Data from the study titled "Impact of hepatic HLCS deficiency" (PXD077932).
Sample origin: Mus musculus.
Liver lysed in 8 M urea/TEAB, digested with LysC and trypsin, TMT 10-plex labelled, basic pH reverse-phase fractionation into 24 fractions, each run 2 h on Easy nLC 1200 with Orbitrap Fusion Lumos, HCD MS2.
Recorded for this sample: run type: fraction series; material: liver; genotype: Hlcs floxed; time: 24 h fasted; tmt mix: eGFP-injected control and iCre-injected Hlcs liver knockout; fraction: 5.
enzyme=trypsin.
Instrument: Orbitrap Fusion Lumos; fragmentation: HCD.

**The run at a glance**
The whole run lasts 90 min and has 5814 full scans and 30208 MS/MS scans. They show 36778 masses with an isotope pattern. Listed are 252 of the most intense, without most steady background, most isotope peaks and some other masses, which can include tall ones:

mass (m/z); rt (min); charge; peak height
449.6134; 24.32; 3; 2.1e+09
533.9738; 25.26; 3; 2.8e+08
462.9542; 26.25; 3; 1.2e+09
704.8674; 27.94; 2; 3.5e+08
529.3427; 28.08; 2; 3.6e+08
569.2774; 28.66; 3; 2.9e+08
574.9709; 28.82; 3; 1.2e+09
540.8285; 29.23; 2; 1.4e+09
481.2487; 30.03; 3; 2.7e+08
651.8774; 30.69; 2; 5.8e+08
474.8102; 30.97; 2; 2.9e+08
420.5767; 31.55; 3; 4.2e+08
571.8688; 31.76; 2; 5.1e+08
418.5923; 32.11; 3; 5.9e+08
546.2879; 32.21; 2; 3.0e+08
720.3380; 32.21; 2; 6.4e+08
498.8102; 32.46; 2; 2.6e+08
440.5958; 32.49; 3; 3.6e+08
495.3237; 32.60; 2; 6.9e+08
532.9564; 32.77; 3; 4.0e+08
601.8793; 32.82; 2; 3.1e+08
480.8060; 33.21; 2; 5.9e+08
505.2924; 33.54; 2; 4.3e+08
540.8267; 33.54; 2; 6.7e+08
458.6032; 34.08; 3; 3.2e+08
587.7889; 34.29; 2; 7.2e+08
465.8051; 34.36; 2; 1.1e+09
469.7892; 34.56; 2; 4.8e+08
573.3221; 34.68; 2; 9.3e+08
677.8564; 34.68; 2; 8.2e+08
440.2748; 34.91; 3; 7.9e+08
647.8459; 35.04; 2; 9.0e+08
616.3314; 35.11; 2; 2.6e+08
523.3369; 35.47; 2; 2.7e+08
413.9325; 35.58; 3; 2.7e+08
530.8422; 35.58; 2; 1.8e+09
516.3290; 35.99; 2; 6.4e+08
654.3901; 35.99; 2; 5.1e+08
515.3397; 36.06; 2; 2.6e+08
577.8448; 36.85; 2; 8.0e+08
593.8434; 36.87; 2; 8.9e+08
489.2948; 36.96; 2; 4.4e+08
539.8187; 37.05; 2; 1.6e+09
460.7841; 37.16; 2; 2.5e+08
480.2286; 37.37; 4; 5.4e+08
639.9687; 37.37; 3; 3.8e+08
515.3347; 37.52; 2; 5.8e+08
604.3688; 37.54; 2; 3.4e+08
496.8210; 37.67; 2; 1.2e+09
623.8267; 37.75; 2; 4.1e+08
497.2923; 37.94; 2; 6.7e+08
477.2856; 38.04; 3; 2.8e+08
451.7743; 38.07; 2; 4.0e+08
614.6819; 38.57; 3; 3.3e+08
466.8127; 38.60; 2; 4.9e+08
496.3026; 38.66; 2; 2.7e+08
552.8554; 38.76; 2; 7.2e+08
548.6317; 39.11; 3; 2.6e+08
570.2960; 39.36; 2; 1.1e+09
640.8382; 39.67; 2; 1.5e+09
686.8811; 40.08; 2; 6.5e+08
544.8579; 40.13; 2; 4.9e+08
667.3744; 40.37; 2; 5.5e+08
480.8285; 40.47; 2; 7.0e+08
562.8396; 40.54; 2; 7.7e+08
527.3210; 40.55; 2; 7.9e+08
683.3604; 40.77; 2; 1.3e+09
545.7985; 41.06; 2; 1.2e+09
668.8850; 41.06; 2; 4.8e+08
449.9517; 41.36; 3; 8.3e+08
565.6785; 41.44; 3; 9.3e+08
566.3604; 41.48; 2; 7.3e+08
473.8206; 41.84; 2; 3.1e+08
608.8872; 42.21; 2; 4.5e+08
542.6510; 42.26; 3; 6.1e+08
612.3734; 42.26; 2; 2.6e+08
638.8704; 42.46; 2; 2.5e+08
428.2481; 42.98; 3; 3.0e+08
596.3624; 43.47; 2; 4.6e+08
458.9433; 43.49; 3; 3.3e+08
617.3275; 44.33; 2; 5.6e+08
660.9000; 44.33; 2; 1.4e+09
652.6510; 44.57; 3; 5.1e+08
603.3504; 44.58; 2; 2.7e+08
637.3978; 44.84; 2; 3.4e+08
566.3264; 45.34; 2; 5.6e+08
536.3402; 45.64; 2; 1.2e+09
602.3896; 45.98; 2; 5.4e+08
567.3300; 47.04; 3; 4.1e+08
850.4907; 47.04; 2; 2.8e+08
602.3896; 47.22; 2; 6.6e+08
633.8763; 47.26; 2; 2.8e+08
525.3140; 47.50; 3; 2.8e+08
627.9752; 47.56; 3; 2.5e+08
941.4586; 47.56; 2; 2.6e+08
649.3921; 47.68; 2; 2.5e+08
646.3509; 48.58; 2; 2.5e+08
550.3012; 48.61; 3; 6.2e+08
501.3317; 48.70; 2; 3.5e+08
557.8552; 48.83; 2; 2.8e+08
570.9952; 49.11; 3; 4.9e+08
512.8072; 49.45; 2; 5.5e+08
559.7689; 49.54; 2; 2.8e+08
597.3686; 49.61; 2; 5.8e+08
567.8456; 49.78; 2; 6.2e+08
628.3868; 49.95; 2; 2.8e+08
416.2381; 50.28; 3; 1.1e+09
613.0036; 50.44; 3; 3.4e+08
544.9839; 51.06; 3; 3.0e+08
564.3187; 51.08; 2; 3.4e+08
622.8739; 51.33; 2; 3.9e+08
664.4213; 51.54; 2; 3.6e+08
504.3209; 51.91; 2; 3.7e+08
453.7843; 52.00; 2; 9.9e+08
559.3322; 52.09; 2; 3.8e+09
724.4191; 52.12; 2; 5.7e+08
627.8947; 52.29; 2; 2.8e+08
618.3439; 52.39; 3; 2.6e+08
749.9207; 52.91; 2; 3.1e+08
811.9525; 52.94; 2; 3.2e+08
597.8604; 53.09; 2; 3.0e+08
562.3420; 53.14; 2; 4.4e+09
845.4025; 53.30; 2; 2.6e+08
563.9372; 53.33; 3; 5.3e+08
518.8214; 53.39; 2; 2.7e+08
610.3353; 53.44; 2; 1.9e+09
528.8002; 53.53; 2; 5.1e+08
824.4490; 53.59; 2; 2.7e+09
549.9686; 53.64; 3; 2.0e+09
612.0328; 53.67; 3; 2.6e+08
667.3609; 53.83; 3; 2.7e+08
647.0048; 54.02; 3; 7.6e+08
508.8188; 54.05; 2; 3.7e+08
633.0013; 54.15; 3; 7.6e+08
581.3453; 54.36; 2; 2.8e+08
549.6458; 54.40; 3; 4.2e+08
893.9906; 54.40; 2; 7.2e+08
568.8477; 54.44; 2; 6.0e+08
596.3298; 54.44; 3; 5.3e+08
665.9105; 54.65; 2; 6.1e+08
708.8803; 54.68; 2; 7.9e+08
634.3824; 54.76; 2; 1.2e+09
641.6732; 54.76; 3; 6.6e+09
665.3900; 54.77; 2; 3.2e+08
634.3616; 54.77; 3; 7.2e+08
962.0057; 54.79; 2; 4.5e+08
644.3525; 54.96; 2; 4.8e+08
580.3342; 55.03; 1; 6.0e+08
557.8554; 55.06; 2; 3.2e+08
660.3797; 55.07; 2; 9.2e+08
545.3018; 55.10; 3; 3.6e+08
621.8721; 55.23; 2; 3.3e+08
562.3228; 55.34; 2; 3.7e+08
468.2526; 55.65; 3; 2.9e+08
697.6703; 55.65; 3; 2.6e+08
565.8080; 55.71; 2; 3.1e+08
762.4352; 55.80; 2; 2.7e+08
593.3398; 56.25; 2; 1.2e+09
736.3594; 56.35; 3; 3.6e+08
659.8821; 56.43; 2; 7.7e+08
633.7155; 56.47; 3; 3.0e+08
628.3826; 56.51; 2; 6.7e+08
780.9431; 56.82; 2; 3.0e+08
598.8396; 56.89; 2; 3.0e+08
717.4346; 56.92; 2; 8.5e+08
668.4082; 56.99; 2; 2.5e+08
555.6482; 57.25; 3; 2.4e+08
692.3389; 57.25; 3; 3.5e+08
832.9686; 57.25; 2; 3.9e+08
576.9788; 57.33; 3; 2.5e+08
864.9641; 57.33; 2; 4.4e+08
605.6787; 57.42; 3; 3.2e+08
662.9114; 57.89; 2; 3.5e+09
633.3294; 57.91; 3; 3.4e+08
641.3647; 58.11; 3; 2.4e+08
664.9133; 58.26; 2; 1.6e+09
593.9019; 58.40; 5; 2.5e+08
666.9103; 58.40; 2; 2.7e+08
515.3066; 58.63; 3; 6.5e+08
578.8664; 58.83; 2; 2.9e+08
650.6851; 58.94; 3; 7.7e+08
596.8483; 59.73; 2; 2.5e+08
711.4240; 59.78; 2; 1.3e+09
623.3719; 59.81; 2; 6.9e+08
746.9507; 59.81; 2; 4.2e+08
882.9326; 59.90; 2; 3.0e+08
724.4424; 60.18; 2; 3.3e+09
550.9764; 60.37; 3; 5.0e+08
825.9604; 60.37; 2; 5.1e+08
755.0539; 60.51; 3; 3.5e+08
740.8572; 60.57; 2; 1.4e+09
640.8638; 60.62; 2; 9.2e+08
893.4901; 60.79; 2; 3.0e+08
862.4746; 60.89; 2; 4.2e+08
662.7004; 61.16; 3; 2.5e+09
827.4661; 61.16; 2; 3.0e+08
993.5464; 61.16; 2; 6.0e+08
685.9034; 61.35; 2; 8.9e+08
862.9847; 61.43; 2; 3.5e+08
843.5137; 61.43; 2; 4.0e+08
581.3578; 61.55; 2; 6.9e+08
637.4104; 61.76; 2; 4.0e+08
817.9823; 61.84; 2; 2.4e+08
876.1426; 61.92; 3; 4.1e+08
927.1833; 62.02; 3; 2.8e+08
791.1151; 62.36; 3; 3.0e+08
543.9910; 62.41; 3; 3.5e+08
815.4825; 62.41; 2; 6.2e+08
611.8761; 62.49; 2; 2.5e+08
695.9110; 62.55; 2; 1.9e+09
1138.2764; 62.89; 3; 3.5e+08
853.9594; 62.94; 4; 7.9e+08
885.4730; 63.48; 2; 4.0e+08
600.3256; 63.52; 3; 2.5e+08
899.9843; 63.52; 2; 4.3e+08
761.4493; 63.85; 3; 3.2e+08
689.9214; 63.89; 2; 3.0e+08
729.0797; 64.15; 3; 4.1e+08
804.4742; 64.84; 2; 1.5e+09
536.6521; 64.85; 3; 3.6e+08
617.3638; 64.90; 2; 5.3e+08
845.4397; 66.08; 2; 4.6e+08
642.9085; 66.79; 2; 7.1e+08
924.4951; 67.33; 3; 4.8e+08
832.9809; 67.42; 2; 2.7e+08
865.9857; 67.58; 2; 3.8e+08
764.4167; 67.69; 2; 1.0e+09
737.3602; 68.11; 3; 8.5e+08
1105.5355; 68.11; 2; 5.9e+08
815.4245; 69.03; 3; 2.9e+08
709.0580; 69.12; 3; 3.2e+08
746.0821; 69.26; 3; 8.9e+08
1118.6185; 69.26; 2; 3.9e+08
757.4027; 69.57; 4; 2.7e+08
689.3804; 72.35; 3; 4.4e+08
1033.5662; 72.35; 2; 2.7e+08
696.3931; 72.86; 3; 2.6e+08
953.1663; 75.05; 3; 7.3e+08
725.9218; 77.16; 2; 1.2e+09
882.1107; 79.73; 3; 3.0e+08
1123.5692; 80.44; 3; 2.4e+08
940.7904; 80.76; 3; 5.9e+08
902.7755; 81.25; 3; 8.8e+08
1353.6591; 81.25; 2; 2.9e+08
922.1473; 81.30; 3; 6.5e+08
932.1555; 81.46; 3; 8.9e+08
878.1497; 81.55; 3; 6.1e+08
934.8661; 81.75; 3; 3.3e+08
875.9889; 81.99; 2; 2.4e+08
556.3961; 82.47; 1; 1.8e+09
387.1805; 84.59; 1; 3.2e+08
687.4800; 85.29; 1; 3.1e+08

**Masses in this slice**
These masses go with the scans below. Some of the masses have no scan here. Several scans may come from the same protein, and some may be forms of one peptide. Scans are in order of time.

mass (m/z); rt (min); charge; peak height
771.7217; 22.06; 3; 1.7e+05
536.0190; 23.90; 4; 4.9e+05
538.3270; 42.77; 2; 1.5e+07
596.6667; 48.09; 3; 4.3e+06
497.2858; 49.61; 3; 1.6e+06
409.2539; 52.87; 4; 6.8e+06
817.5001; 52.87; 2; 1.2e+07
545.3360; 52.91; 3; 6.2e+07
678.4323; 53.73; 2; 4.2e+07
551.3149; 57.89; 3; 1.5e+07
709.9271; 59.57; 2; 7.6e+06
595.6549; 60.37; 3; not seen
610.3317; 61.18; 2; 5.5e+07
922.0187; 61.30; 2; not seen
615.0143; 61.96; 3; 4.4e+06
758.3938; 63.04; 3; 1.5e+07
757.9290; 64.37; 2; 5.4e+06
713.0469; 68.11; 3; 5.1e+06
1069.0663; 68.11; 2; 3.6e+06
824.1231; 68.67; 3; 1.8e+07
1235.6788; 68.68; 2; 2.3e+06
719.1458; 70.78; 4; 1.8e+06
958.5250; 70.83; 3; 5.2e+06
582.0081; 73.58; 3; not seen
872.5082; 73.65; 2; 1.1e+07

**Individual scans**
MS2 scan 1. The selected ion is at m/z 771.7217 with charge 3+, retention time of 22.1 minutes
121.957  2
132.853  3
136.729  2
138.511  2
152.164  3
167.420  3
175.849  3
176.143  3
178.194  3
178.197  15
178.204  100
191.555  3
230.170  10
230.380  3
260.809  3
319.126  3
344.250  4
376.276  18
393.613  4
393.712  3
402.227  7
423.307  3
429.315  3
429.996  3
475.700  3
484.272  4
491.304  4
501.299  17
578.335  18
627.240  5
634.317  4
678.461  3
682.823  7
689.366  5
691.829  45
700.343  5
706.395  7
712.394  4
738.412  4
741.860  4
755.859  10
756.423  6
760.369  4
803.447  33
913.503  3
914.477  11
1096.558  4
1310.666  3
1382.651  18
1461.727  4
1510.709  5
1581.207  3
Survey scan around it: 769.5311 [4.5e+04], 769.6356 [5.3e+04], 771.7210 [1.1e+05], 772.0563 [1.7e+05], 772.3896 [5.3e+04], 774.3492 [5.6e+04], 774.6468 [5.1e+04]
Best match: [+229.1629]-RDPGTPENGNDQPQSDK[+229.1629] - secure
Ion assignments: {"376.276": "y1", "491.304": "y2", "578.335": "y3", "706.395": "y4", "803.447": "y5", "402.227": "y5^2", "501.299": "b2", "756.423": "b5", "1096.558": "b8", "634.317": "b10^2", "1382.651": "b11", "691.829": "b11^2", "1510.709": "b12", "755.859": "b12^2", "689.366": "y4-NH3", "393.712": "y5-NH3^2", "913.503": "y6-H2O", "914.477": "y6-NH3", "484.272": "b2-NH3", "738.412": "b5-H2O", "682.823": "b11-H2O^2", "627.240": "int PENGND", "230.170": "intact tag"}

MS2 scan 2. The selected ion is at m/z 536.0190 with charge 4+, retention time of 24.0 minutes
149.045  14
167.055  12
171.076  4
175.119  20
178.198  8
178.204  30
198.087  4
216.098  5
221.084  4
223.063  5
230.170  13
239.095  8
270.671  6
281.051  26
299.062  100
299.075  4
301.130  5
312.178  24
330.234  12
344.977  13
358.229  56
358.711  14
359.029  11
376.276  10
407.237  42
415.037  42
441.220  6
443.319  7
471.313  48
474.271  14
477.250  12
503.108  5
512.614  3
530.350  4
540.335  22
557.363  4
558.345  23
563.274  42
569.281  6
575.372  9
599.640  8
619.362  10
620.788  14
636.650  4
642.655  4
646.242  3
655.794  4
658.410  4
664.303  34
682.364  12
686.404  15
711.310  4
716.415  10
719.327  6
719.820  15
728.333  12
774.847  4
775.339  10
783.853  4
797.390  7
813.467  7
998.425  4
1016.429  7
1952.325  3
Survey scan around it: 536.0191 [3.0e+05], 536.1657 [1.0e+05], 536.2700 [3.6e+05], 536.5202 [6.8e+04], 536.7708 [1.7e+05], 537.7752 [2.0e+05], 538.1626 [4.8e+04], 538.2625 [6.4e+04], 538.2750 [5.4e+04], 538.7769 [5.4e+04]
Best match: [+229.1629]-QLSQQSDGDRDLQEHR - secure
Ion assignments: {"175.119": "y1", "312.178": "y2", "441.220": "y3", "569.281": "y4", "682.364": "y5", "797.390": "y6", "477.250": "y7^2", "563.274": "y9^2", "620.788": "y10^2", "664.303": "y11^2", "728.333": "y12^2", "358.229": "b1", "471.313": "b2", "558.345": "b3", "686.404": "b4", "655.794": "y11-NH3^2", "719.327": "y12-H2O^2", "719.820": "y12-NH3^2", "783.853": "y13-NH3^2", "540.335": "b3-H2O", "330.234": "a1", "443.319": "a2", "530.350": "a3", "658.410": "a4", "198.087": "int SQ-H2O", "216.098": "int SQ", "230.170": "intact tag"}

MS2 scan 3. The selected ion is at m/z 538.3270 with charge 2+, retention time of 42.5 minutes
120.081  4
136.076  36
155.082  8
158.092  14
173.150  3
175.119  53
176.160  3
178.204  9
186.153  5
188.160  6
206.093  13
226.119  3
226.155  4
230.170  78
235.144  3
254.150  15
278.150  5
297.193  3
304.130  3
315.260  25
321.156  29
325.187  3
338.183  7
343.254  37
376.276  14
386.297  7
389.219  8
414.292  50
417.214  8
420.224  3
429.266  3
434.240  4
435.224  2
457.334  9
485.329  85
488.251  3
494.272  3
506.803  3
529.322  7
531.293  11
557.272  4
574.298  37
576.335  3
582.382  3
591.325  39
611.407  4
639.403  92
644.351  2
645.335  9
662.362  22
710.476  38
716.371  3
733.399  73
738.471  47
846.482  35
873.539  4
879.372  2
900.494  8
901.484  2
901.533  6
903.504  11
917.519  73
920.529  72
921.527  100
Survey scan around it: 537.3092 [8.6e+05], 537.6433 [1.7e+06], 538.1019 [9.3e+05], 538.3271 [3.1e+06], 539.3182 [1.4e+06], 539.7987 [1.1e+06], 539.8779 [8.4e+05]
Best match: [+229.1629]-LAAPGVYR - secure
Ion assignments: {"175.119": "y1", "338.183": "y2", "494.272": "y4", "591.325": "y5", "662.362": "y6", "733.399": "y7", "343.254": "b1", "414.292": "b2", "485.329": "b3", "582.382": "b4", "639.403": "b5", "738.471": "b6", "901.533": "b7", "158.092": "y1-NH3", "321.156": "y2-NH3", "420.224": "y3-NH3", "574.298": "y5-NH3", "645.335": "y6-NH3", "716.371": "y7-NH3", "315.260": "a1", "386.297": "a2", "457.334": "a3", "611.407": "a5", "710.476": "a6", "873.539": "a7", "529.322": "prec-H2O^2", "155.082": "int PG", "226.119": "int APG", "254.150": "int PGV", "325.187": "int APGV", "417.214": "int PGVY", "136.076": "imm(Y)", "230.170": "intact tag"}

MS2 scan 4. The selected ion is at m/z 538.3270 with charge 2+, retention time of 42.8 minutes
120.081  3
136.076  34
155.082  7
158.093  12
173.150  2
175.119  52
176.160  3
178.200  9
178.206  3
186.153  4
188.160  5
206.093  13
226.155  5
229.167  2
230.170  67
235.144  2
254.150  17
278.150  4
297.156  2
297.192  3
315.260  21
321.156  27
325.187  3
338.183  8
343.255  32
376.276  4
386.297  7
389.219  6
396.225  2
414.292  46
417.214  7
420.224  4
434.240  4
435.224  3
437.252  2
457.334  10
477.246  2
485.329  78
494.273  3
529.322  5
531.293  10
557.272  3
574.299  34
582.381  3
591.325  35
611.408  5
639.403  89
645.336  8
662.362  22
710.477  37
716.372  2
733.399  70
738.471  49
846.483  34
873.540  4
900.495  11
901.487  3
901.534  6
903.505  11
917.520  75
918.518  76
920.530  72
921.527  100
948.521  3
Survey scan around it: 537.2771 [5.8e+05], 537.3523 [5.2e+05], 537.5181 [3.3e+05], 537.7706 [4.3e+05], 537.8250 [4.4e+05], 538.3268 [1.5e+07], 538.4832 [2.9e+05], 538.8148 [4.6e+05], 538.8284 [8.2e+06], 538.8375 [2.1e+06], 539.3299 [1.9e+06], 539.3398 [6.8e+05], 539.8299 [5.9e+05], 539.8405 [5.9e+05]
The same precursor as scan 3 and at about the same time. Shared peaks include that scan's b6, b7, y1, y2, y4, y5, y6 and y7.
Best match: [+229.1629]-LAAPGVYR - secure
Ion assignments: {"175.119": "y1", "338.183": "y2", "437.252": "y3", "494.273": "y4", "591.325": "y5", "662.362": "y6", "733.399": "y7", "343.255": "b1", "414.292": "b2", "485.329": "b3", "582.381": "b4", "639.403": "b5", "738.471": "b6", "901.534": "b7", "158.093": "y1-NH3", "321.156": "y2-NH3", "420.224": "y3-NH3", "477.246": "y4-NH3", "574.299": "y5-NH3", "645.336": "y6-NH3", "716.372": "y7-NH3", "315.260": "a1", "386.297": "a2", "457.334": "a3", "611.408": "a5", "710.477": "a6", "873.540": "a7", "529.322": "prec-H2O^2", "155.082": "int PG", "254.150": "int PGV", "297.156": "int AAPG", "325.187": "int APGV", "417.214": "int PGVY", "136.076": "imm(Y)", "230.170": "intact tag"}

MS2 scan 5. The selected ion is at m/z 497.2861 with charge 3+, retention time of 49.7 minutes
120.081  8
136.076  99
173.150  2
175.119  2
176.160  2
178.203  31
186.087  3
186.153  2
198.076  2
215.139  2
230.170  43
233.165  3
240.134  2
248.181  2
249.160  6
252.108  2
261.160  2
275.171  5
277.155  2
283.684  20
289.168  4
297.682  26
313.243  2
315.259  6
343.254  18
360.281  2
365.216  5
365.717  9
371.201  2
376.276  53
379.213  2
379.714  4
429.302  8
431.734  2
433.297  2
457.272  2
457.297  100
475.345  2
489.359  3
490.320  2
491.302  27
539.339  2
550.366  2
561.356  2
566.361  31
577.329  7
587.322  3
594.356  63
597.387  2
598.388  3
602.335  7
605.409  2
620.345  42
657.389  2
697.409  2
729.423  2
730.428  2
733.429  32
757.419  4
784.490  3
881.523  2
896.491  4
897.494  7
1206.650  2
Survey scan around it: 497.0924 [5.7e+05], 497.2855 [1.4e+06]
Best match: [+229.1629]-LNHYLEDK[+229.1629] - secure
Ion assignments: {"376.276": "y1", "491.302": "y2", "620.345": "y3", "733.429": "y4", "896.491": "y5", "343.254": "b1", "457.297": "b2", "594.356": "b3", "297.682": "b3^2", "757.419": "b4", "379.213": "b4^2", "602.335": "y3-H2O", "577.329": "b3-NH3", "289.168": "b3-NH3^2", "315.259": "a1", "429.302": "a2", "566.361": "a3", "729.423": "a4", "249.160": "int YL-CO", "252.108": "int NH", "277.155": "int YL", "136.076": "imm(Y)", "230.170": "intact tag"}

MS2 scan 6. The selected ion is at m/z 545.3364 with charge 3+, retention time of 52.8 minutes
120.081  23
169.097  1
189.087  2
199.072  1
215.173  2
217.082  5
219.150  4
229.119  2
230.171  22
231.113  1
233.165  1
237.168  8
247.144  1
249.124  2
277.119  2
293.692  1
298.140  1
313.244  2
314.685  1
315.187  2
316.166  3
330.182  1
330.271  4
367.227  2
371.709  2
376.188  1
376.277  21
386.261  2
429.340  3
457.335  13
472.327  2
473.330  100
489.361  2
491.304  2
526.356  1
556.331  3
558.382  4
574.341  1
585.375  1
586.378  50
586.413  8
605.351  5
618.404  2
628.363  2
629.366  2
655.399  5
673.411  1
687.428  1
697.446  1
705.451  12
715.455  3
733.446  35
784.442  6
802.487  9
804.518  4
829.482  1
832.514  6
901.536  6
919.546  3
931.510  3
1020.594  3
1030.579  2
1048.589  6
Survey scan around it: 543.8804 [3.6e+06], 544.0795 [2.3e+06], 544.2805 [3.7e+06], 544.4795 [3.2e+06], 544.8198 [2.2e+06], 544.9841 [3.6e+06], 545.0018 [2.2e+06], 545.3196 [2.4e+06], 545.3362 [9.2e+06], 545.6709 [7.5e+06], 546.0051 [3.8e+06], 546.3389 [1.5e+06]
Best match: K[+229.1629]VEFVSELPK[+229.1629] - probable
Ion assignments: {"376.277": "y1", "473.330": "y2", "237.168": "y2^2", "586.413": "y3", "715.455": "y4", "802.487": "y5", "457.335": "b2", "586.378": "b3", "293.692": "b3^2", "733.446": "b4", "367.227": "b4^2", "832.514": "b5", "919.546": "b6", "1048.589": "b7", "697.446": "y4-H2O", "901.536": "b6-H2O", "1030.579": "b7-H2O", "330.271": "a1", "429.340": "a2", "558.382": "a3", "705.451": "a4", "804.518": "a5", "1020.594": "a7", "189.087": "int SE-CO", "199.072": "int SE-H2O", "217.082": "int SE", "219.150": "int FV-CO", "229.119": "int VE", "247.144": "int FV", "249.124": "int EF-CO", "277.119": "int EF", "376.188": "int VEF", "120.081": "imm(F)", "230.171": "intact tag"}

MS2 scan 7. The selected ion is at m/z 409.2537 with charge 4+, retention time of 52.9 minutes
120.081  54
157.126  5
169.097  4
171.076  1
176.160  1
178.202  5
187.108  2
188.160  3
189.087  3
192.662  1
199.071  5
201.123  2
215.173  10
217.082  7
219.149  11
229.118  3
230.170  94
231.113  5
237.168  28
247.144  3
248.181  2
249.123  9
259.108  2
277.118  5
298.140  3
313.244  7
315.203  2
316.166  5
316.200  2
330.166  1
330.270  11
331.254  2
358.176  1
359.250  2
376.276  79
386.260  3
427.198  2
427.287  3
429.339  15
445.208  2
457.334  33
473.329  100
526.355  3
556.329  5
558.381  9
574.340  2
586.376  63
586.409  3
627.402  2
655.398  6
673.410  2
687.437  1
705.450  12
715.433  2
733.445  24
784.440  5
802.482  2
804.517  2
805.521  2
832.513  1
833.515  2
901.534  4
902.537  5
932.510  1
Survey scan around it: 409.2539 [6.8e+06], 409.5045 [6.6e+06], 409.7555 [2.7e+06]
Same neutral mass as scan 6, at another charge and at about the same time. Recurring here: that scan's b3, b4, b5, y1, y2, y2^2, y3 and y5.
Best match: K[+229.1629]VEFVSELPK[+229.1629] - probable
Ion assignments: {"376.276": "y1", "473.329": "y2", "237.168": "y2^2", "586.409": "y3", "802.482": "y5", "457.334": "b2", "586.376": "b3", "733.445": "b4", "832.513": "b5", "359.250": "y1-NH3", "715.433": "b4-H2O", "901.534": "b6-H2O", "330.270": "a1", "429.339": "a2", "558.381": "a3", "705.450": "a4", "804.517": "a5", "169.097": "int VS-H2O", "187.108": "int VS", "189.087": "int SE-CO", "199.071": "int SE-H2O", "201.123": "int VE-CO", "217.082": "int SE", "219.149": "int FV-CO", "229.118": "int VE", "247.144": "int FV", "249.123": "int EF-CO", "259.108": "int EF-H2O", "277.118": "int EF", "330.166": "int SEL", "120.081": "imm(F)", "230.170": "intact tag", "805.521": "a5+i"}

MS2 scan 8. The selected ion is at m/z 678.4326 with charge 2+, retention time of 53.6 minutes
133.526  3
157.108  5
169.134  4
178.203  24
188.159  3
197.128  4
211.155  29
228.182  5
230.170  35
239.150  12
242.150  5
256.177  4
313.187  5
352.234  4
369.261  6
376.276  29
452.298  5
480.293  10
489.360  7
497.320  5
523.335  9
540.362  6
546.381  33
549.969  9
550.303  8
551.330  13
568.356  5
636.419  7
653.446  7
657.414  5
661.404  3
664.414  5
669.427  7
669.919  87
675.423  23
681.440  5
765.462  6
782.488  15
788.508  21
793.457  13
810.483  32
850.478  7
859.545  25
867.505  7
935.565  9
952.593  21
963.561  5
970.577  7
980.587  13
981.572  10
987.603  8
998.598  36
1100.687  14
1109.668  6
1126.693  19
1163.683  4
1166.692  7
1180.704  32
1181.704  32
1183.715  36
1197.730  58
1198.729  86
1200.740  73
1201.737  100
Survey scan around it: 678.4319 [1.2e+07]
Best match: RVLQALEGLK[+229.1629] - secure
Ion assignments: {"376.276": "y1", "489.360": "y2", "546.381": "y3", "675.423": "y4", "788.508": "y5", "859.545": "y6", "987.603": "y7", "1100.687": "y8", "256.177": "b2", "369.261": "b3", "497.320": "b4", "568.356": "b5", "681.440": "b6", "810.483": "b7", "867.505": "b8", "980.587": "b9", "657.414": "y4-H2O", "970.577": "y7-NH3", "239.150": "b2-NH3", "352.234": "b3-NH3", "480.293": "b4-NH3", "551.330": "b5-NH3", "664.414": "b6-NH3", "793.457": "b7-NH3", "850.478": "b8-NH3", "963.561": "b9-NH3", "228.182": "a2", "540.362": "a5", "653.446": "a6", "782.488": "a7", "952.593": "a9", "669.427": "prec-H2O^2", "669.919": "prec-NH3^2", "313.187": "int LQA", "230.170": "intact tag"}

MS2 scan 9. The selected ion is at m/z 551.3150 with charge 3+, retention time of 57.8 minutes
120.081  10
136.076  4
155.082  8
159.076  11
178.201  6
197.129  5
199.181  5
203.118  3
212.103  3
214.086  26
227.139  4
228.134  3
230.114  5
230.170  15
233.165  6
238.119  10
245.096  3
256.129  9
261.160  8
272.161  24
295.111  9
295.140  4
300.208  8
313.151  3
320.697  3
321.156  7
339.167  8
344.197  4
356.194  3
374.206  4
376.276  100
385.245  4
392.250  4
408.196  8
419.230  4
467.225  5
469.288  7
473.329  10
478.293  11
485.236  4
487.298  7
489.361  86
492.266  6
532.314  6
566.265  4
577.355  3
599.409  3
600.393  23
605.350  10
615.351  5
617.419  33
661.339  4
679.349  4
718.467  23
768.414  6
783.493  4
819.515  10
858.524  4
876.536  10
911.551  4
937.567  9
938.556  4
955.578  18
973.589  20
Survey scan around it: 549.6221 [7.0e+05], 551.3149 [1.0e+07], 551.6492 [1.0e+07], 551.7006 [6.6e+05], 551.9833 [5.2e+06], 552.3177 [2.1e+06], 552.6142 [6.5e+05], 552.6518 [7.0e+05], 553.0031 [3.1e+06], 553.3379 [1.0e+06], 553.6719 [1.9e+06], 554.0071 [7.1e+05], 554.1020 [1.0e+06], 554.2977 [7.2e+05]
Best match: TGIIFM[+15.9949]PGTTQLK[+229.1629] - secure
Ion assignments: {"376.276": "y1", "489.361": "y2", "617.419": "y3", "718.467": "y4", "819.515": "y5", "876.536": "y6", "973.589": "y7", "487.298": "y7^2", "159.076": "b2", "272.161": "b3", "385.245": "b4", "532.314": "b5", "679.349": "b6", "599.409": "y3-H2O", "600.393": "y3-NH3", "858.524": "y6-H2O", "955.578": "y7-H2O", "478.293": "y7-H2O^2", "615.351": "b6-CH4SO", "661.339": "b6-H2O", "155.082": "int PG", "212.103": "int TQ-H2O", "230.114": "int TQ", "233.165": "int IF-CO", "238.119": "int PGT-H2O", "245.096": "int M[+15.9949]P", "256.129": "int PGT", "261.160": "int IF", "295.111": "int FM[+15.9949]", "408.196": "int IFM[+15.9949]", "485.236": "int PGTTQ", "120.081": "imm(F)", "230.170": "intact tag"}

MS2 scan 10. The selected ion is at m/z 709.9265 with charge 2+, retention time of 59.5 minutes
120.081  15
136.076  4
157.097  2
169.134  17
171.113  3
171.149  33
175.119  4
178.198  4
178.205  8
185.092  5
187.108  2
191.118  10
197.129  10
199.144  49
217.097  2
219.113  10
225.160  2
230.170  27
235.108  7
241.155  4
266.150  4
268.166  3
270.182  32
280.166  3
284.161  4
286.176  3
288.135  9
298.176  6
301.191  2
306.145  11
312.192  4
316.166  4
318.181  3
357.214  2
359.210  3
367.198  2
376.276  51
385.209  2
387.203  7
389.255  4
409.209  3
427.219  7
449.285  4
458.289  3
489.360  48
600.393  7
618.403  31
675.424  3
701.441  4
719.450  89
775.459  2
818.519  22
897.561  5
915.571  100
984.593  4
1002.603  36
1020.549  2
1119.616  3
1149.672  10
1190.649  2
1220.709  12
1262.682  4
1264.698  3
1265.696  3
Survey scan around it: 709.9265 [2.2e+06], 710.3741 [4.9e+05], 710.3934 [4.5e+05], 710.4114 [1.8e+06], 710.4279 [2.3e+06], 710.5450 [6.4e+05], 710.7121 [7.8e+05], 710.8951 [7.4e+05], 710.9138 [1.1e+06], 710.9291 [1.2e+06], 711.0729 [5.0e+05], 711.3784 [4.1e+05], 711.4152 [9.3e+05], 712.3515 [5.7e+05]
Best match: VVAFSPVTELK[+229.1629] - secure
Ion assignments: {"376.276": "y1", "489.360": "y2", "618.403": "y3", "719.450": "y4", "818.519": "y5", "915.571": "y6", "458.289": "y6^2", "1002.603": "y7", "1149.672": "y8", "1220.709": "y9", "199.144": "b2", "270.182": "b3", "600.393": "y3-H2O", "701.441": "y4-H2O", "897.561": "y6-H2O", "449.285": "y6-H2O^2", "984.593": "y7-H2O", "171.149": "a2", "157.097": "int SP-CO", "169.134": "int PV-CO", "171.113": "int VA", "185.092": "int SP", "191.118": "int AF-CO", "197.129": "int PV", "217.097": "int FS-H2O", "219.113": "int AF", "235.108": "int FS", "266.150": "int SPV-H2O", "280.166": "int PVT-H2O", "284.161": "int SPV", "288.135": "int AFS-H2O", "298.176": "int PVT", "306.145": "int AFS", "318.181": "int VAF", "385.209": "int SPVT", "427.219": "int PVTE", "120.081": "imm(F)", "230.170": "intact tag"}

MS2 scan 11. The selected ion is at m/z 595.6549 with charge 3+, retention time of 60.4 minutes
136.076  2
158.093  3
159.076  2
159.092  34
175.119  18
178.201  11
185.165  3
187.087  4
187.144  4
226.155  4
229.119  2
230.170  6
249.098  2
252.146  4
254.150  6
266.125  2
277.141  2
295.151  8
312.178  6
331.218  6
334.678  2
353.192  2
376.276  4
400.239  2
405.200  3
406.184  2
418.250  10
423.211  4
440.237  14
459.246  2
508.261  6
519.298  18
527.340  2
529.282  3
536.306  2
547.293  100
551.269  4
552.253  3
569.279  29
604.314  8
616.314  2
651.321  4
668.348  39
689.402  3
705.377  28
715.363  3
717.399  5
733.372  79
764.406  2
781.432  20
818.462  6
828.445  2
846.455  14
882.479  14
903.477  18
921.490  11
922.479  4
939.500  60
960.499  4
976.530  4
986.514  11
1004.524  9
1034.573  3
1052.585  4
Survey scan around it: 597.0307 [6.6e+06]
Best match: [+229.1629]-TSEWIGTIVEQHR - uncertain; else [+229.1629]-TSEWIGTLVEQHR - uncertain
The sequence fits with Ile and with Leu.
Ion assignments for the first candidate: {"175.119": "y1", "312.178": "y2", "440.237": "y3", "569.279": "y4", "668.348": "y5", "334.678": "y5^2", "781.432": "y6", "882.479": "y7", "939.500": "y8", "1052.585": "y9", "331.218": "b1", "418.250": "b2", "547.293": "b3", "733.372": "b4", "846.455": "b5", "903.477": "b6", "1004.524": "b7", "158.093": "y1-NH3", "295.151": "y2-NH3", "423.211": "y3-NH3", "551.269": "y4-H2O", "552.253": "y4-NH3", "651.321": "y5-NH3", "764.406": "y6-NH3", "921.490": "y8-H2O", "922.479": "y8-NH3", "1034.573": "y9-H2O", "400.239": "b2-H2O", "529.282": "b3-H2O", "715.363": "b4-H2O", "828.445": "b5-H2O", "986.514": "b7-H2O", "519.298": "a3", "705.377": "a4", "818.462": "a5", "976.530": "a7", "159.076": "int GT", "229.119": "int VE", "266.125": "int QH", "159.092": "imm(W)", "230.170": "intact tag"}

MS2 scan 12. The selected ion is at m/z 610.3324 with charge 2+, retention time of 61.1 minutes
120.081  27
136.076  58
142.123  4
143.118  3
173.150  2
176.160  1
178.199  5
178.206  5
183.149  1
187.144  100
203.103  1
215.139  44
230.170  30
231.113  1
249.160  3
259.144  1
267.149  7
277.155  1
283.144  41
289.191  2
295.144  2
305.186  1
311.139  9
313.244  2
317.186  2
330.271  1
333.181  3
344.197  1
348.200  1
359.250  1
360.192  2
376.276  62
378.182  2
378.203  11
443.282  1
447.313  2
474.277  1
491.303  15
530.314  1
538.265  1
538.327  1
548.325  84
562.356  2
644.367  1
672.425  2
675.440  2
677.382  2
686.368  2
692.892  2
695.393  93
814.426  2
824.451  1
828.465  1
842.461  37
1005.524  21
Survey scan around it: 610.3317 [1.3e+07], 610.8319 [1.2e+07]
Best match: TIYFFGDK[+229.1629] - secure
Ion assignments: {"376.276": "y1", "491.303": "y2", "548.325": "y3", "695.393": "y4", "348.200": "y4^2", "842.461": "y5", "1005.524": "y6", "215.139": "b2", "378.203": "b3", "359.250": "y1-NH3", "474.277": "y2-NH3", "530.314": "y3-H2O", "677.382": "y4-H2O", "824.451": "y5-H2O", "360.192": "b3-H2O", "187.144": "a2", "249.160": "int IY-CO", "267.149": "int FF-CO", "277.155": "int IY", "283.144": "int YF-CO", "295.144": "int FF", "311.139": "int YF", "120.081": "imm(F)", "136.076": "imm(Y)", "230.170": "intact tag"}

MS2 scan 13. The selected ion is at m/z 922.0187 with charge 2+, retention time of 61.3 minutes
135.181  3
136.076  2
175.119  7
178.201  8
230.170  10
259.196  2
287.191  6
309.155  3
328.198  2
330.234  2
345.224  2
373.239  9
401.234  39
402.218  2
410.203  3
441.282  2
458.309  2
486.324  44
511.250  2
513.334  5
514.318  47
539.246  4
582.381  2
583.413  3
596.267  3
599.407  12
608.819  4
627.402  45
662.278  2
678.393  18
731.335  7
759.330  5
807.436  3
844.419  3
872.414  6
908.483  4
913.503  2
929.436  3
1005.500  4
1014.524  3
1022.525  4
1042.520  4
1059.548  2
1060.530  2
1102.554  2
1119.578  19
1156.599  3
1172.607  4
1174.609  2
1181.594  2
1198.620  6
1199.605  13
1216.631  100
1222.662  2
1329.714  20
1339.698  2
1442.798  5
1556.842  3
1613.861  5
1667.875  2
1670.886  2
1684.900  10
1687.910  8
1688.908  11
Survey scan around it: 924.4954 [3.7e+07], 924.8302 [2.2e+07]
Best match: [+229.1629]-GNILPPNTEGYIGIR - secure
Ion assignments: {"175.119": "y1", "345.224": "y3", "458.309": "y4", "678.393": "y6", "807.436": "y7", "908.483": "y8", "1022.525": "y9", "1119.578": "y10", "1216.631": "y11", "608.819": "y11^2", "1329.714": "y12", "1442.798": "y13", "1556.842": "y14", "287.191": "b1", "401.234": "b2", "514.318": "b3", "627.402": "b4", "1222.662": "b10", "328.198": "y3-NH3", "441.282": "y4-NH3", "1005.500": "y9-NH3", "1102.554": "y10-NH3", "1198.620": "y11-H2O", "1199.605": "y11-NH3", "259.196": "a1", "373.239": "a2", "486.324": "a3", "599.407": "a4", "913.503": "prec-NH3^2", "309.155": "int PPN", "410.203": "int PPNT", "539.246": "int PPNTE", "596.267": "int PPNTEG", "662.278": "int PNTEGY", "136.076": "imm(Y)", "230.170": "intact tag"}

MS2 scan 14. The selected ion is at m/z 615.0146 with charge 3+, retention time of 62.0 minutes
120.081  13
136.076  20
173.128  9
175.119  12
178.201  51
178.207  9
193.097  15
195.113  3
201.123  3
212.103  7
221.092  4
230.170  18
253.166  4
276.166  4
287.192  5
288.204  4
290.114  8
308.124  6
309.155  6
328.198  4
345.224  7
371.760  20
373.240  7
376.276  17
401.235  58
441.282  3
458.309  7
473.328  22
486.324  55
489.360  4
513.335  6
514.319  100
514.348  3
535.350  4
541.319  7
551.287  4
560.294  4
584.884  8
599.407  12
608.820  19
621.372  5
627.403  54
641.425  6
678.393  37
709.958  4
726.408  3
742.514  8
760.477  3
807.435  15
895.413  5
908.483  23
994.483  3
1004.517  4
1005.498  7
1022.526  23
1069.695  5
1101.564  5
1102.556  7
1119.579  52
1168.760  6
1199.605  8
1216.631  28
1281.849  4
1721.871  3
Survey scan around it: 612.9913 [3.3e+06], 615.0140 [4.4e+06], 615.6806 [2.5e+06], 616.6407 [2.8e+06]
The same neutral mass as scan 13, in a different charge state. The peaks in common include scan 13's y4, y6, y7, y8, y9, y10, y11 and y11^2.
Best match: [+229.1629]-GNILPPNTEGYIGIR - secure
Ion assignments: {"175.119": "y1", "288.204": "y2", "345.224": "y3", "458.309": "y4", "621.372": "y5", "678.393": "y6", "807.435": "y7", "908.483": "y8", "1022.526": "y9", "1119.579": "y10", "560.294": "y10^2", "1216.631": "y11", "608.820": "y11^2", "287.192": "b1", "401.235": "b2", "514.319": "b3", "627.403": "b4", "328.198": "y3-NH3", "441.282": "y4-NH3", "1004.517": "y9-H2O", "1005.498": "y9-NH3", "1101.564": "y10-H2O", "1102.556": "y10-NH3", "551.287": "y10-H2O^2", "1199.605": "y11-NH3", "373.240": "a2", "486.324": "a3", "599.407": "a4", "193.097": "int GY-CO", "195.113": "int PP", "212.103": "int PN", "221.092": "int GY", "309.155": "int PPN", "136.076": "imm(Y)", "230.170": "intact tag"}

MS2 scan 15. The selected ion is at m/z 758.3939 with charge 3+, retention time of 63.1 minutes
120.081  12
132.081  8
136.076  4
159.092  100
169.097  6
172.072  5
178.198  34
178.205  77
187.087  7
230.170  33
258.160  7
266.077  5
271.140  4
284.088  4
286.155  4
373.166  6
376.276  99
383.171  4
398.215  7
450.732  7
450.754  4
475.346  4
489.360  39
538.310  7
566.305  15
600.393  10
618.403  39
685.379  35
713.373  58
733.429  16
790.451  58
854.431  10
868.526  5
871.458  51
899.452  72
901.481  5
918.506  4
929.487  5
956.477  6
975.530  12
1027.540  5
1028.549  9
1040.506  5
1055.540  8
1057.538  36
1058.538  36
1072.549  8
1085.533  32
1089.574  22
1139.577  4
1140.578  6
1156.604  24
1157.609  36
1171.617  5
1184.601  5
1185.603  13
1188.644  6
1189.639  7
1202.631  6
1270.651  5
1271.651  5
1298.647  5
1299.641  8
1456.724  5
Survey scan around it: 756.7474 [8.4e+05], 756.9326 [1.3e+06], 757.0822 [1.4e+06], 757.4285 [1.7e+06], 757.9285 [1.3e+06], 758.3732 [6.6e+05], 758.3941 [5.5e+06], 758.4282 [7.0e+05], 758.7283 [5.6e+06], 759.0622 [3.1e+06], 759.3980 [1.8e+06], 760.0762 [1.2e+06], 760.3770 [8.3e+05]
Best match: RGPSPAFWWVNGQGDEIK[+229.1629] - secure
Ion assignments: {"376.276": "y1", "489.360": "y2", "618.403": "y3", "733.429": "y4", "790.451": "y5", "918.506": "y6", "975.530": "y7", "1089.574": "y8", "1188.644": "y9", "854.431": "y12^2", "398.215": "b4", "566.305": "b6", "713.373": "b7", "899.452": "b8", "1085.533": "b9", "1184.601": "b10", "1298.647": "b11", "600.393": "y3-H2O", "901.481": "y6-NH3", "450.754": "y6-H2O^2", "1072.549": "y8-NH3", "1171.617": "y9-NH3", "929.487": "y14-H2O^2", "538.310": "a6", "685.379": "a7", "871.458": "a8", "1057.538": "a9", "1156.604": "a10", "1270.651": "a11", "169.097": "int PA", "172.072": "int NG", "258.160": "int WV-CO", "271.140": "int VNG", "286.155": "int WV", "373.166": "int WW", "120.081": "imm(F)", "159.092": "imm(W)", "230.170": "intact tag", "1058.538": "a9+i", "1189.639": "y9+i", "1271.651": "a11+i", "1299.641": "b11+i"}

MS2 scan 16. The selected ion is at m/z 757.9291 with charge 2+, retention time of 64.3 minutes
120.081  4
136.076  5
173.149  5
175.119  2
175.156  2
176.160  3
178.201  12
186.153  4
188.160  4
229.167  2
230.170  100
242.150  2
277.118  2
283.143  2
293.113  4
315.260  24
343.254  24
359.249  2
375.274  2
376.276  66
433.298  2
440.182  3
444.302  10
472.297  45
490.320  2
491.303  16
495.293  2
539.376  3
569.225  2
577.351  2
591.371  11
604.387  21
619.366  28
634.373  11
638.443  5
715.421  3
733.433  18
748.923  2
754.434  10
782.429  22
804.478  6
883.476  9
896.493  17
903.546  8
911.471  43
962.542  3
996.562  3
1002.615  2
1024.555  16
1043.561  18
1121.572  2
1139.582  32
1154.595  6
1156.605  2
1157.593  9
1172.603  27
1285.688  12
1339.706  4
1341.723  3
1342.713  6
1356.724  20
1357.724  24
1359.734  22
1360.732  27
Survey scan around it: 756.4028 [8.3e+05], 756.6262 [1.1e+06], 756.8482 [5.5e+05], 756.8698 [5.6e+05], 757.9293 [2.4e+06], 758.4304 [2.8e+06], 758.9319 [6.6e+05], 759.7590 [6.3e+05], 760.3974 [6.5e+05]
Best match: [+229.1629]-IEFYELDK[+229.1629] - secure
Ion assignments: {"376.276": "y1", "491.303": "y2", "604.387": "y3", "733.433": "y4", "896.493": "y5", "1043.561": "y6", "1172.603": "y7", "343.254": "b1", "472.297": "b2", "619.366": "b3", "782.429": "b4", "911.471": "b5", "1024.555": "b6", "1139.582": "b7", "359.249": "y1-NH3", "715.421": "y4-H2O", "1154.595": "y7-H2O", "1121.572": "b7-H2O", "315.260": "a1", "444.302": "a2", "591.371": "a3", "754.434": "a4", "883.476": "a5", "996.562": "a6", "748.923": "prec-H2O^2", "277.118": "int EF", "293.113": "int YE", "440.182": "int EFY", "569.225": "int EFYE", "120.081": "imm(F)", "136.076": "imm(Y)", "230.170": "intact tag"}

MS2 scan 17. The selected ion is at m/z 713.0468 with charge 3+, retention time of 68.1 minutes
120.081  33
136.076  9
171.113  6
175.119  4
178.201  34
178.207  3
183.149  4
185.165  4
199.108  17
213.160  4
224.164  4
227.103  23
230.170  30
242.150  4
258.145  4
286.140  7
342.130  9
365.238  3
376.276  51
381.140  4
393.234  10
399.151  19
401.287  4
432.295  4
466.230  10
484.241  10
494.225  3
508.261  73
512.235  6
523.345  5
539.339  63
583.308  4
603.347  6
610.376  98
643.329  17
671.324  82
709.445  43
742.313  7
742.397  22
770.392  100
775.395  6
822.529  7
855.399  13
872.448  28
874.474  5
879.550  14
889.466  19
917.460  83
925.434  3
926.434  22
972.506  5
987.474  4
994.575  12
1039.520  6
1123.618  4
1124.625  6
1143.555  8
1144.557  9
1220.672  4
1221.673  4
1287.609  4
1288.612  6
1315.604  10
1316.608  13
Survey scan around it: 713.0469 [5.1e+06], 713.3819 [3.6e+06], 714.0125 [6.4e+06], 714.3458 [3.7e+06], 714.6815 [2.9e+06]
Best match: [+229.1629]-YDYVFPEN[+0.9840]GLVAYK[+229.1629] - secure
Ion assignments: {"376.276": "y1", "539.339": "y2", "610.376": "y3", "709.445": "y4", "822.529": "y5", "879.550": "y6", "994.575": "y7", "1123.618": "y8", "1220.672": "y9", "393.234": "b1", "508.261": "b2", "671.324": "b3", "770.392": "b4", "917.460": "b5", "1143.555": "b7", "1315.604": "b9", "365.238": "a1", "643.329": "a3", "742.397": "a4", "889.466": "a5", "1287.609": "a9", "171.113": "int GL", "185.165": "int LV-CO", "199.108": "int PE-CO", "213.160": "int LV", "227.103": "int PE", "286.140": "int N[+0.9840]GL", "342.130": "int PEN[+0.9840]", "399.151": "int PEN[+0.9840]G", "512.235": "int PEN[+0.9840]GL", "120.081": "imm(F)", "136.076": "imm(Y)", "230.170": "intact tag", "1144.557": "b7+i", "1221.673": "y9+i", "1288.612": "a9+i", "1316.608": "b9+i"}

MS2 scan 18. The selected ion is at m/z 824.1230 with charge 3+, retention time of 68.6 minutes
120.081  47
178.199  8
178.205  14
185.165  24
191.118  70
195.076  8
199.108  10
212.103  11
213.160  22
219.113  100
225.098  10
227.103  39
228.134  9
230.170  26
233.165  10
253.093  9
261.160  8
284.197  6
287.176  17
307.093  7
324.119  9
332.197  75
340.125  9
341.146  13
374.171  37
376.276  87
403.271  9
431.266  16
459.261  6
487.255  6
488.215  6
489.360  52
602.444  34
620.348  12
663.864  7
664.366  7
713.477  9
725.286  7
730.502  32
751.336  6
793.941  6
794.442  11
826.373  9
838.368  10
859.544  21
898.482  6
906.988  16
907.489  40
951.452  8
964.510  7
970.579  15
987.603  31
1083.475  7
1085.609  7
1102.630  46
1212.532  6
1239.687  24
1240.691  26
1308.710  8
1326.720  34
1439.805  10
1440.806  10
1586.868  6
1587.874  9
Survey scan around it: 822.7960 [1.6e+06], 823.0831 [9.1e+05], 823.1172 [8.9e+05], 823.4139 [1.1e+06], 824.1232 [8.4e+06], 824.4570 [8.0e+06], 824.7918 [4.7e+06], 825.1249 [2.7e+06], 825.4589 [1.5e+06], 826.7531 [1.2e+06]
Best match: AFIVLNPEFLSHDQEQLIK[+229.1629] - secure
Ion assignments: {"376.276": "y1", "489.360": "y2", "602.444": "y3", "730.502": "y4", "859.544": "y5", "987.603": "y6", "1102.630": "y7", "1239.687": "y8", "620.348": "y8^2", "1326.720": "y9", "663.864": "y9^2", "1439.805": "y10", "1586.868": "y11", "793.941": "y11^2", "906.988": "y13^2", "219.113": "b2", "332.197": "b3", "431.266": "b4", "713.477": "y4-NH3", "970.579": "y6-NH3", "1085.609": "y7-NH3", "1308.710": "y9-H2O", "898.482": "y13-NH3^2", "191.118": "a2", "403.271": "a4", "185.165": "int IV-CO", "199.108": "int PE-CO", "212.103": "int NP", "213.160": "int IV", "225.098": "int SH", "227.103": "int PE", "228.134": "int LN", "233.165": "int FI-CO", "253.093": "int HD", "261.160": "int FI", "340.125": "int SHD", "341.146": "int NPE", "374.171": "int PEF", "487.255": "int PEFL", "488.215": "int NPEF", "120.081": "imm(F)", "230.170": "intact tag", "664.366": "y9^2+i", "794.442": "y11^2+i", "1240.691": "y8+i", "1440.806": "y10+i", "1587.874": "y11+i"}

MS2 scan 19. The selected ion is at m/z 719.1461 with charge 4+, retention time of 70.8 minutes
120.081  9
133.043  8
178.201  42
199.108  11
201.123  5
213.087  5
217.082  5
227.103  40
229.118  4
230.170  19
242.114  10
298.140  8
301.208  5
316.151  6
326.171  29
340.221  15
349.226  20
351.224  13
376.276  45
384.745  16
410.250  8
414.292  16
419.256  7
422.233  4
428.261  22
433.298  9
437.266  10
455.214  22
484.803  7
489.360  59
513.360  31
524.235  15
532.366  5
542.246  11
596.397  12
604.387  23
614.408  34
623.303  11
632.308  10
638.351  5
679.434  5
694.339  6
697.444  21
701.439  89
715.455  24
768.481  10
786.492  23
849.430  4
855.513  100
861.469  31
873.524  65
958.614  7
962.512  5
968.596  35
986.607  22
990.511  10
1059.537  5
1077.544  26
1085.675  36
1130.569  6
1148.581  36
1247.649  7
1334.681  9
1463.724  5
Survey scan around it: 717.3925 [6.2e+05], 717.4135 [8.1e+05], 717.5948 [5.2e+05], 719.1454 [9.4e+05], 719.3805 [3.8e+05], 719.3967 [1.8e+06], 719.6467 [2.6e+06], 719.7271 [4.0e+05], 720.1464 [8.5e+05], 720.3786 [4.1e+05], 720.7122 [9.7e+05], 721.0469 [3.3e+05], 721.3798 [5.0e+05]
Best match: [+229.1629]-AIVTTASLVPEVESVASEC[+57.0215]PDLK[+229.1629] - secure
Ion assignments: {"376.276": "y1", "489.360": "y2", "604.387": "y3", "701.439": "y4", "351.224": "y4^2", "861.469": "y5", "990.511": "y6", "1077.544": "y7", "1148.581": "y8", "1247.649": "y9", "1334.681": "y10", "1463.724": "y11", "301.208": "b1", "414.292": "b2", "513.360": "b3", "614.408": "b4", "715.455": "b5", "786.492": "b6", "873.524": "b7", "986.607": "b8", "1085.675": "b9", "422.233": "y5-H2O^2", "1059.537": "y7-H2O", "596.397": "b4-H2O", "697.444": "b5-H2O", "768.481": "b6-H2O", "855.513": "b7-H2O", "968.596": "b8-H2O", "958.614": "a8", "199.108": "int PE-CO", "201.123": "int VT", "213.087": "int PD", "217.082": "int ES", "227.103": "int PE", "229.118": "int EV", "298.140": "int VES-H2O", "316.151": "int VES", "326.171": "int VPE", "455.214": "int PEVE", "542.246": "int PEVES", "133.043": "imm(C(cam))", "230.170": "intact tag"}

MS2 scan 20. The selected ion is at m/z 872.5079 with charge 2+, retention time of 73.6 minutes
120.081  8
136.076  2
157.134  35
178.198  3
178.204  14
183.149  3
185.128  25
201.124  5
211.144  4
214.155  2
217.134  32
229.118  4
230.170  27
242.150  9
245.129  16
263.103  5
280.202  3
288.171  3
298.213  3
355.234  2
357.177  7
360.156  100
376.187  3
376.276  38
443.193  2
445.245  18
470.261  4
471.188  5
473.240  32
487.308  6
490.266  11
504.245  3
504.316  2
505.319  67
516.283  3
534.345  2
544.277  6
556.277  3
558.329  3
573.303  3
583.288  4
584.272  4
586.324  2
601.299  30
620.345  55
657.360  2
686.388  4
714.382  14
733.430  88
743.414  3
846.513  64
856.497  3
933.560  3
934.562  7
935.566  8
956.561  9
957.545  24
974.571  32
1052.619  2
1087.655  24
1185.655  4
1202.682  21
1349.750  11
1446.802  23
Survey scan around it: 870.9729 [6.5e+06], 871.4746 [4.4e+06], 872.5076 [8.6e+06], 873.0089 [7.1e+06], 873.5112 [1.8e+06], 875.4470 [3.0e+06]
Best match: AILPFDLQIIDEK[+229.1629] - secure
Ion assignments: {"376.276": "y1", "505.319": "y2", "620.345": "y3", "733.430": "y4", "846.513": "y5", "974.571": "y6", "1087.655": "y7", "1202.682": "y8", "1349.750": "y9", "1446.802": "y10", "185.128": "b2", "298.213": "b3", "657.360": "b6", "487.308": "y2-H2O", "956.561": "y6-H2O", "957.545": "y6-NH3", "1185.655": "y8-NH3", "280.202": "b3-H2O", "157.134": "a2", "183.149": "int LP-CO", "201.124": "int DL-CO", "211.144": "int LP", "214.155": "int LQ-CO", "217.134": "int PF-CO", "229.118": "int DL", "242.150": "int LQ", "245.129": "int PF", "263.103": "int FD", "355.234": "int LQI", "357.177": "int DLQ", "360.156": "int PFD", "376.187": "int FDL", "470.261": "int DLQI", "473.240": "int LPFD", "504.245": "int FDLQ", "601.299": "int PFDLQ", "714.382": "int PFDLQI", "120.081": "imm(F)", "230.170": "intact tag"}

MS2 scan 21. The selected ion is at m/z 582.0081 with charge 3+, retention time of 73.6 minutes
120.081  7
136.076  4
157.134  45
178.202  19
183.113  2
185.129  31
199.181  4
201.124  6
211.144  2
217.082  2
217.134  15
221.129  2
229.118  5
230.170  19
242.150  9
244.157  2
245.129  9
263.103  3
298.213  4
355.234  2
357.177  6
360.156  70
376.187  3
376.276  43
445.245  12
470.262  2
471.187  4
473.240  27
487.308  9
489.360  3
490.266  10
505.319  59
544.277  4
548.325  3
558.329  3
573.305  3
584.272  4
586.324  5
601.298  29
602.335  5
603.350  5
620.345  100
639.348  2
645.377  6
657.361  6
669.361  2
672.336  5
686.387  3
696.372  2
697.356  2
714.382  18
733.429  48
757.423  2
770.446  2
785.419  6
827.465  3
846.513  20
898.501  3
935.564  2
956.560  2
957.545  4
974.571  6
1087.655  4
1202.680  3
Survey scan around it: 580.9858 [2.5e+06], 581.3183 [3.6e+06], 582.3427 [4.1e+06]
Same neutral mass as scan 20, in a different charge state and at about the same time. Shared peaks include scan 20's y1, y2, y3, y4, y5, y6, y7 and y8.
Best match: AILPFDLQIIDEK[+229.1629] - secure
Ion assignments: {"376.276": "y1", "505.319": "y2", "620.345": "y3", "733.429": "y4", "846.513": "y5", "974.571": "y6", "1087.655": "y7", "1202.680": "y8", "558.329": "y12^3", "185.129": "b2", "298.213": "b3", "657.361": "b6", "770.446": "b7", "898.501": "b8", "487.308": "y2-H2O", "244.157": "y2-H2O^2", "602.335": "y3-H2O", "956.560": "y6-H2O", "957.545": "y6-NH3", "639.348": "b6-H2O", "157.134": "a2", "201.124": "int DL-CO", "211.144": "int LP", "217.134": "int PF-CO", "229.118": "int DL", "242.150": "int LQ", "245.129": "int PF", "263.103": "int FD", "355.234": "int LQI", "357.177": "int DLQ", "360.156": "int PFD", "376.187": "int FDL", "470.262": "int DLQI", "473.240": "int LPFD", "601.298": "int PFDLQ", "714.382": "int PFDLQI", "120.081": "imm(F)", "230.170": "intact tag"}

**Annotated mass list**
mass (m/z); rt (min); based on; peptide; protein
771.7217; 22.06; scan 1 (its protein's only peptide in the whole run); [+229.1629]-RDPGTPENGNDQPQSDK[+229.1629]; Emcn (rests on one peptide)
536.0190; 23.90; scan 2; [+229.1629]-QLSQQSDGDRDLQEHR; Exoc8
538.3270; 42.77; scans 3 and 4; [+229.1629]-LAAPGVYR; Acsm1
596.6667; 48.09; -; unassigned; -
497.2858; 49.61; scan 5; [+229.1629]-LNHYLEDK[+229.1629]; Exoc8
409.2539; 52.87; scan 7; K[+229.1629]VEFVSELPK[+229.1629]; Acsm1
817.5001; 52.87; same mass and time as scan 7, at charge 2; K[+229.1629]VEFVSELPK[+229.1629]; Acsm1
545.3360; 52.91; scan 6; K[+229.1629]VEFVSELPK[+229.1629]; Acsm1
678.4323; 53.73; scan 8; RVLQALEGLK[+229.1629]; Rps19
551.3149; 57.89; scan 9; TGIIFM[+15.9949]PGTTQLK[+229.1629]; Acsm1
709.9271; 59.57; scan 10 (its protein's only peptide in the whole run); VVAFSPVTELK[+229.1629]; Pfkl (rests on one peptide)
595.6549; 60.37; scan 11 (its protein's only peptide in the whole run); [+229.1629]-TSEWIGTIVEQHR (I or L uncertain); Hsd3b2 (or a close relative) (rests on one peptide)
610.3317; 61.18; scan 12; TIYFFGDK[+229.1629]; Pmm2
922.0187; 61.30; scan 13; [+229.1629]-GNILPPNTEGYIGIR; Acsm1
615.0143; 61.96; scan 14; [+229.1629]-GNILPPNTEGYIGIR; Acsm1
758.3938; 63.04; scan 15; RGPSPAFWWVNGQGDEIK[+229.1629]; Acsm1
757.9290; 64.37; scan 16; [+229.1629]-IEFYELDK[+229.1629]; Pmm2
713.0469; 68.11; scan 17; [+229.1629]-YDYVFPEN[+0.9840]GLVAYK[+229.1629]; Pmm2
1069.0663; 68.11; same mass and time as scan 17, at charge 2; [+229.1629]-YDYVFPEN[+0.9840]GLVAYK[+229.1629]; Pmm2
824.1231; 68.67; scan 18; AFIVLNPEFLSHDQEQLIK[+229.1629]; Acsm1
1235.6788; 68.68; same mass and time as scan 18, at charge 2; AFIVLNPEFLSHDQEQLIK[+229.1629]; Acsm1
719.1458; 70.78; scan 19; [+229.1629]-AIVTTASLVPEVESVASEC[+57.0215]PDLK[+229.1629]; Acsm1
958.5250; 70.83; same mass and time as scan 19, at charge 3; [+229.1629]-AIVTTASLVPEVESVASEC[+57.0215]PDLK[+229.1629]; Acsm1
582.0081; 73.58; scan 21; AILPFDLQIIDEK[+229.1629]; Acsm1
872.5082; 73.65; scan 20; AILPFDLQIIDEK[+229.1629]; Acsm1

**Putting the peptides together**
- Scans 2 and 5: 2 peptides of Exocyst complex component 8 (Exoc8, Q6PGF7). These scans cover residues 26-41 and 354-361 of its 716 residues.
- Scans 3, 4, 6, 7, 9, 13, 14, 15, 18, 19, 20 and 21: 8 peptides of Acyl-coenzyme A synthetase ACSM1, mitochondrial (Acsm1, Q91VA0). These scans cover residues 64-81, 130-142, 157-179, 311-318, 388-415, 509-527 and 545-554 of its 573 residues.
- Scans 12, 16 and 17: 3 peptides of Phosphomannomutase 2 (Pmm2, Q9Z2M7). These scans cover residues 60-73, 138-145 and 199-206 of its 242 residues.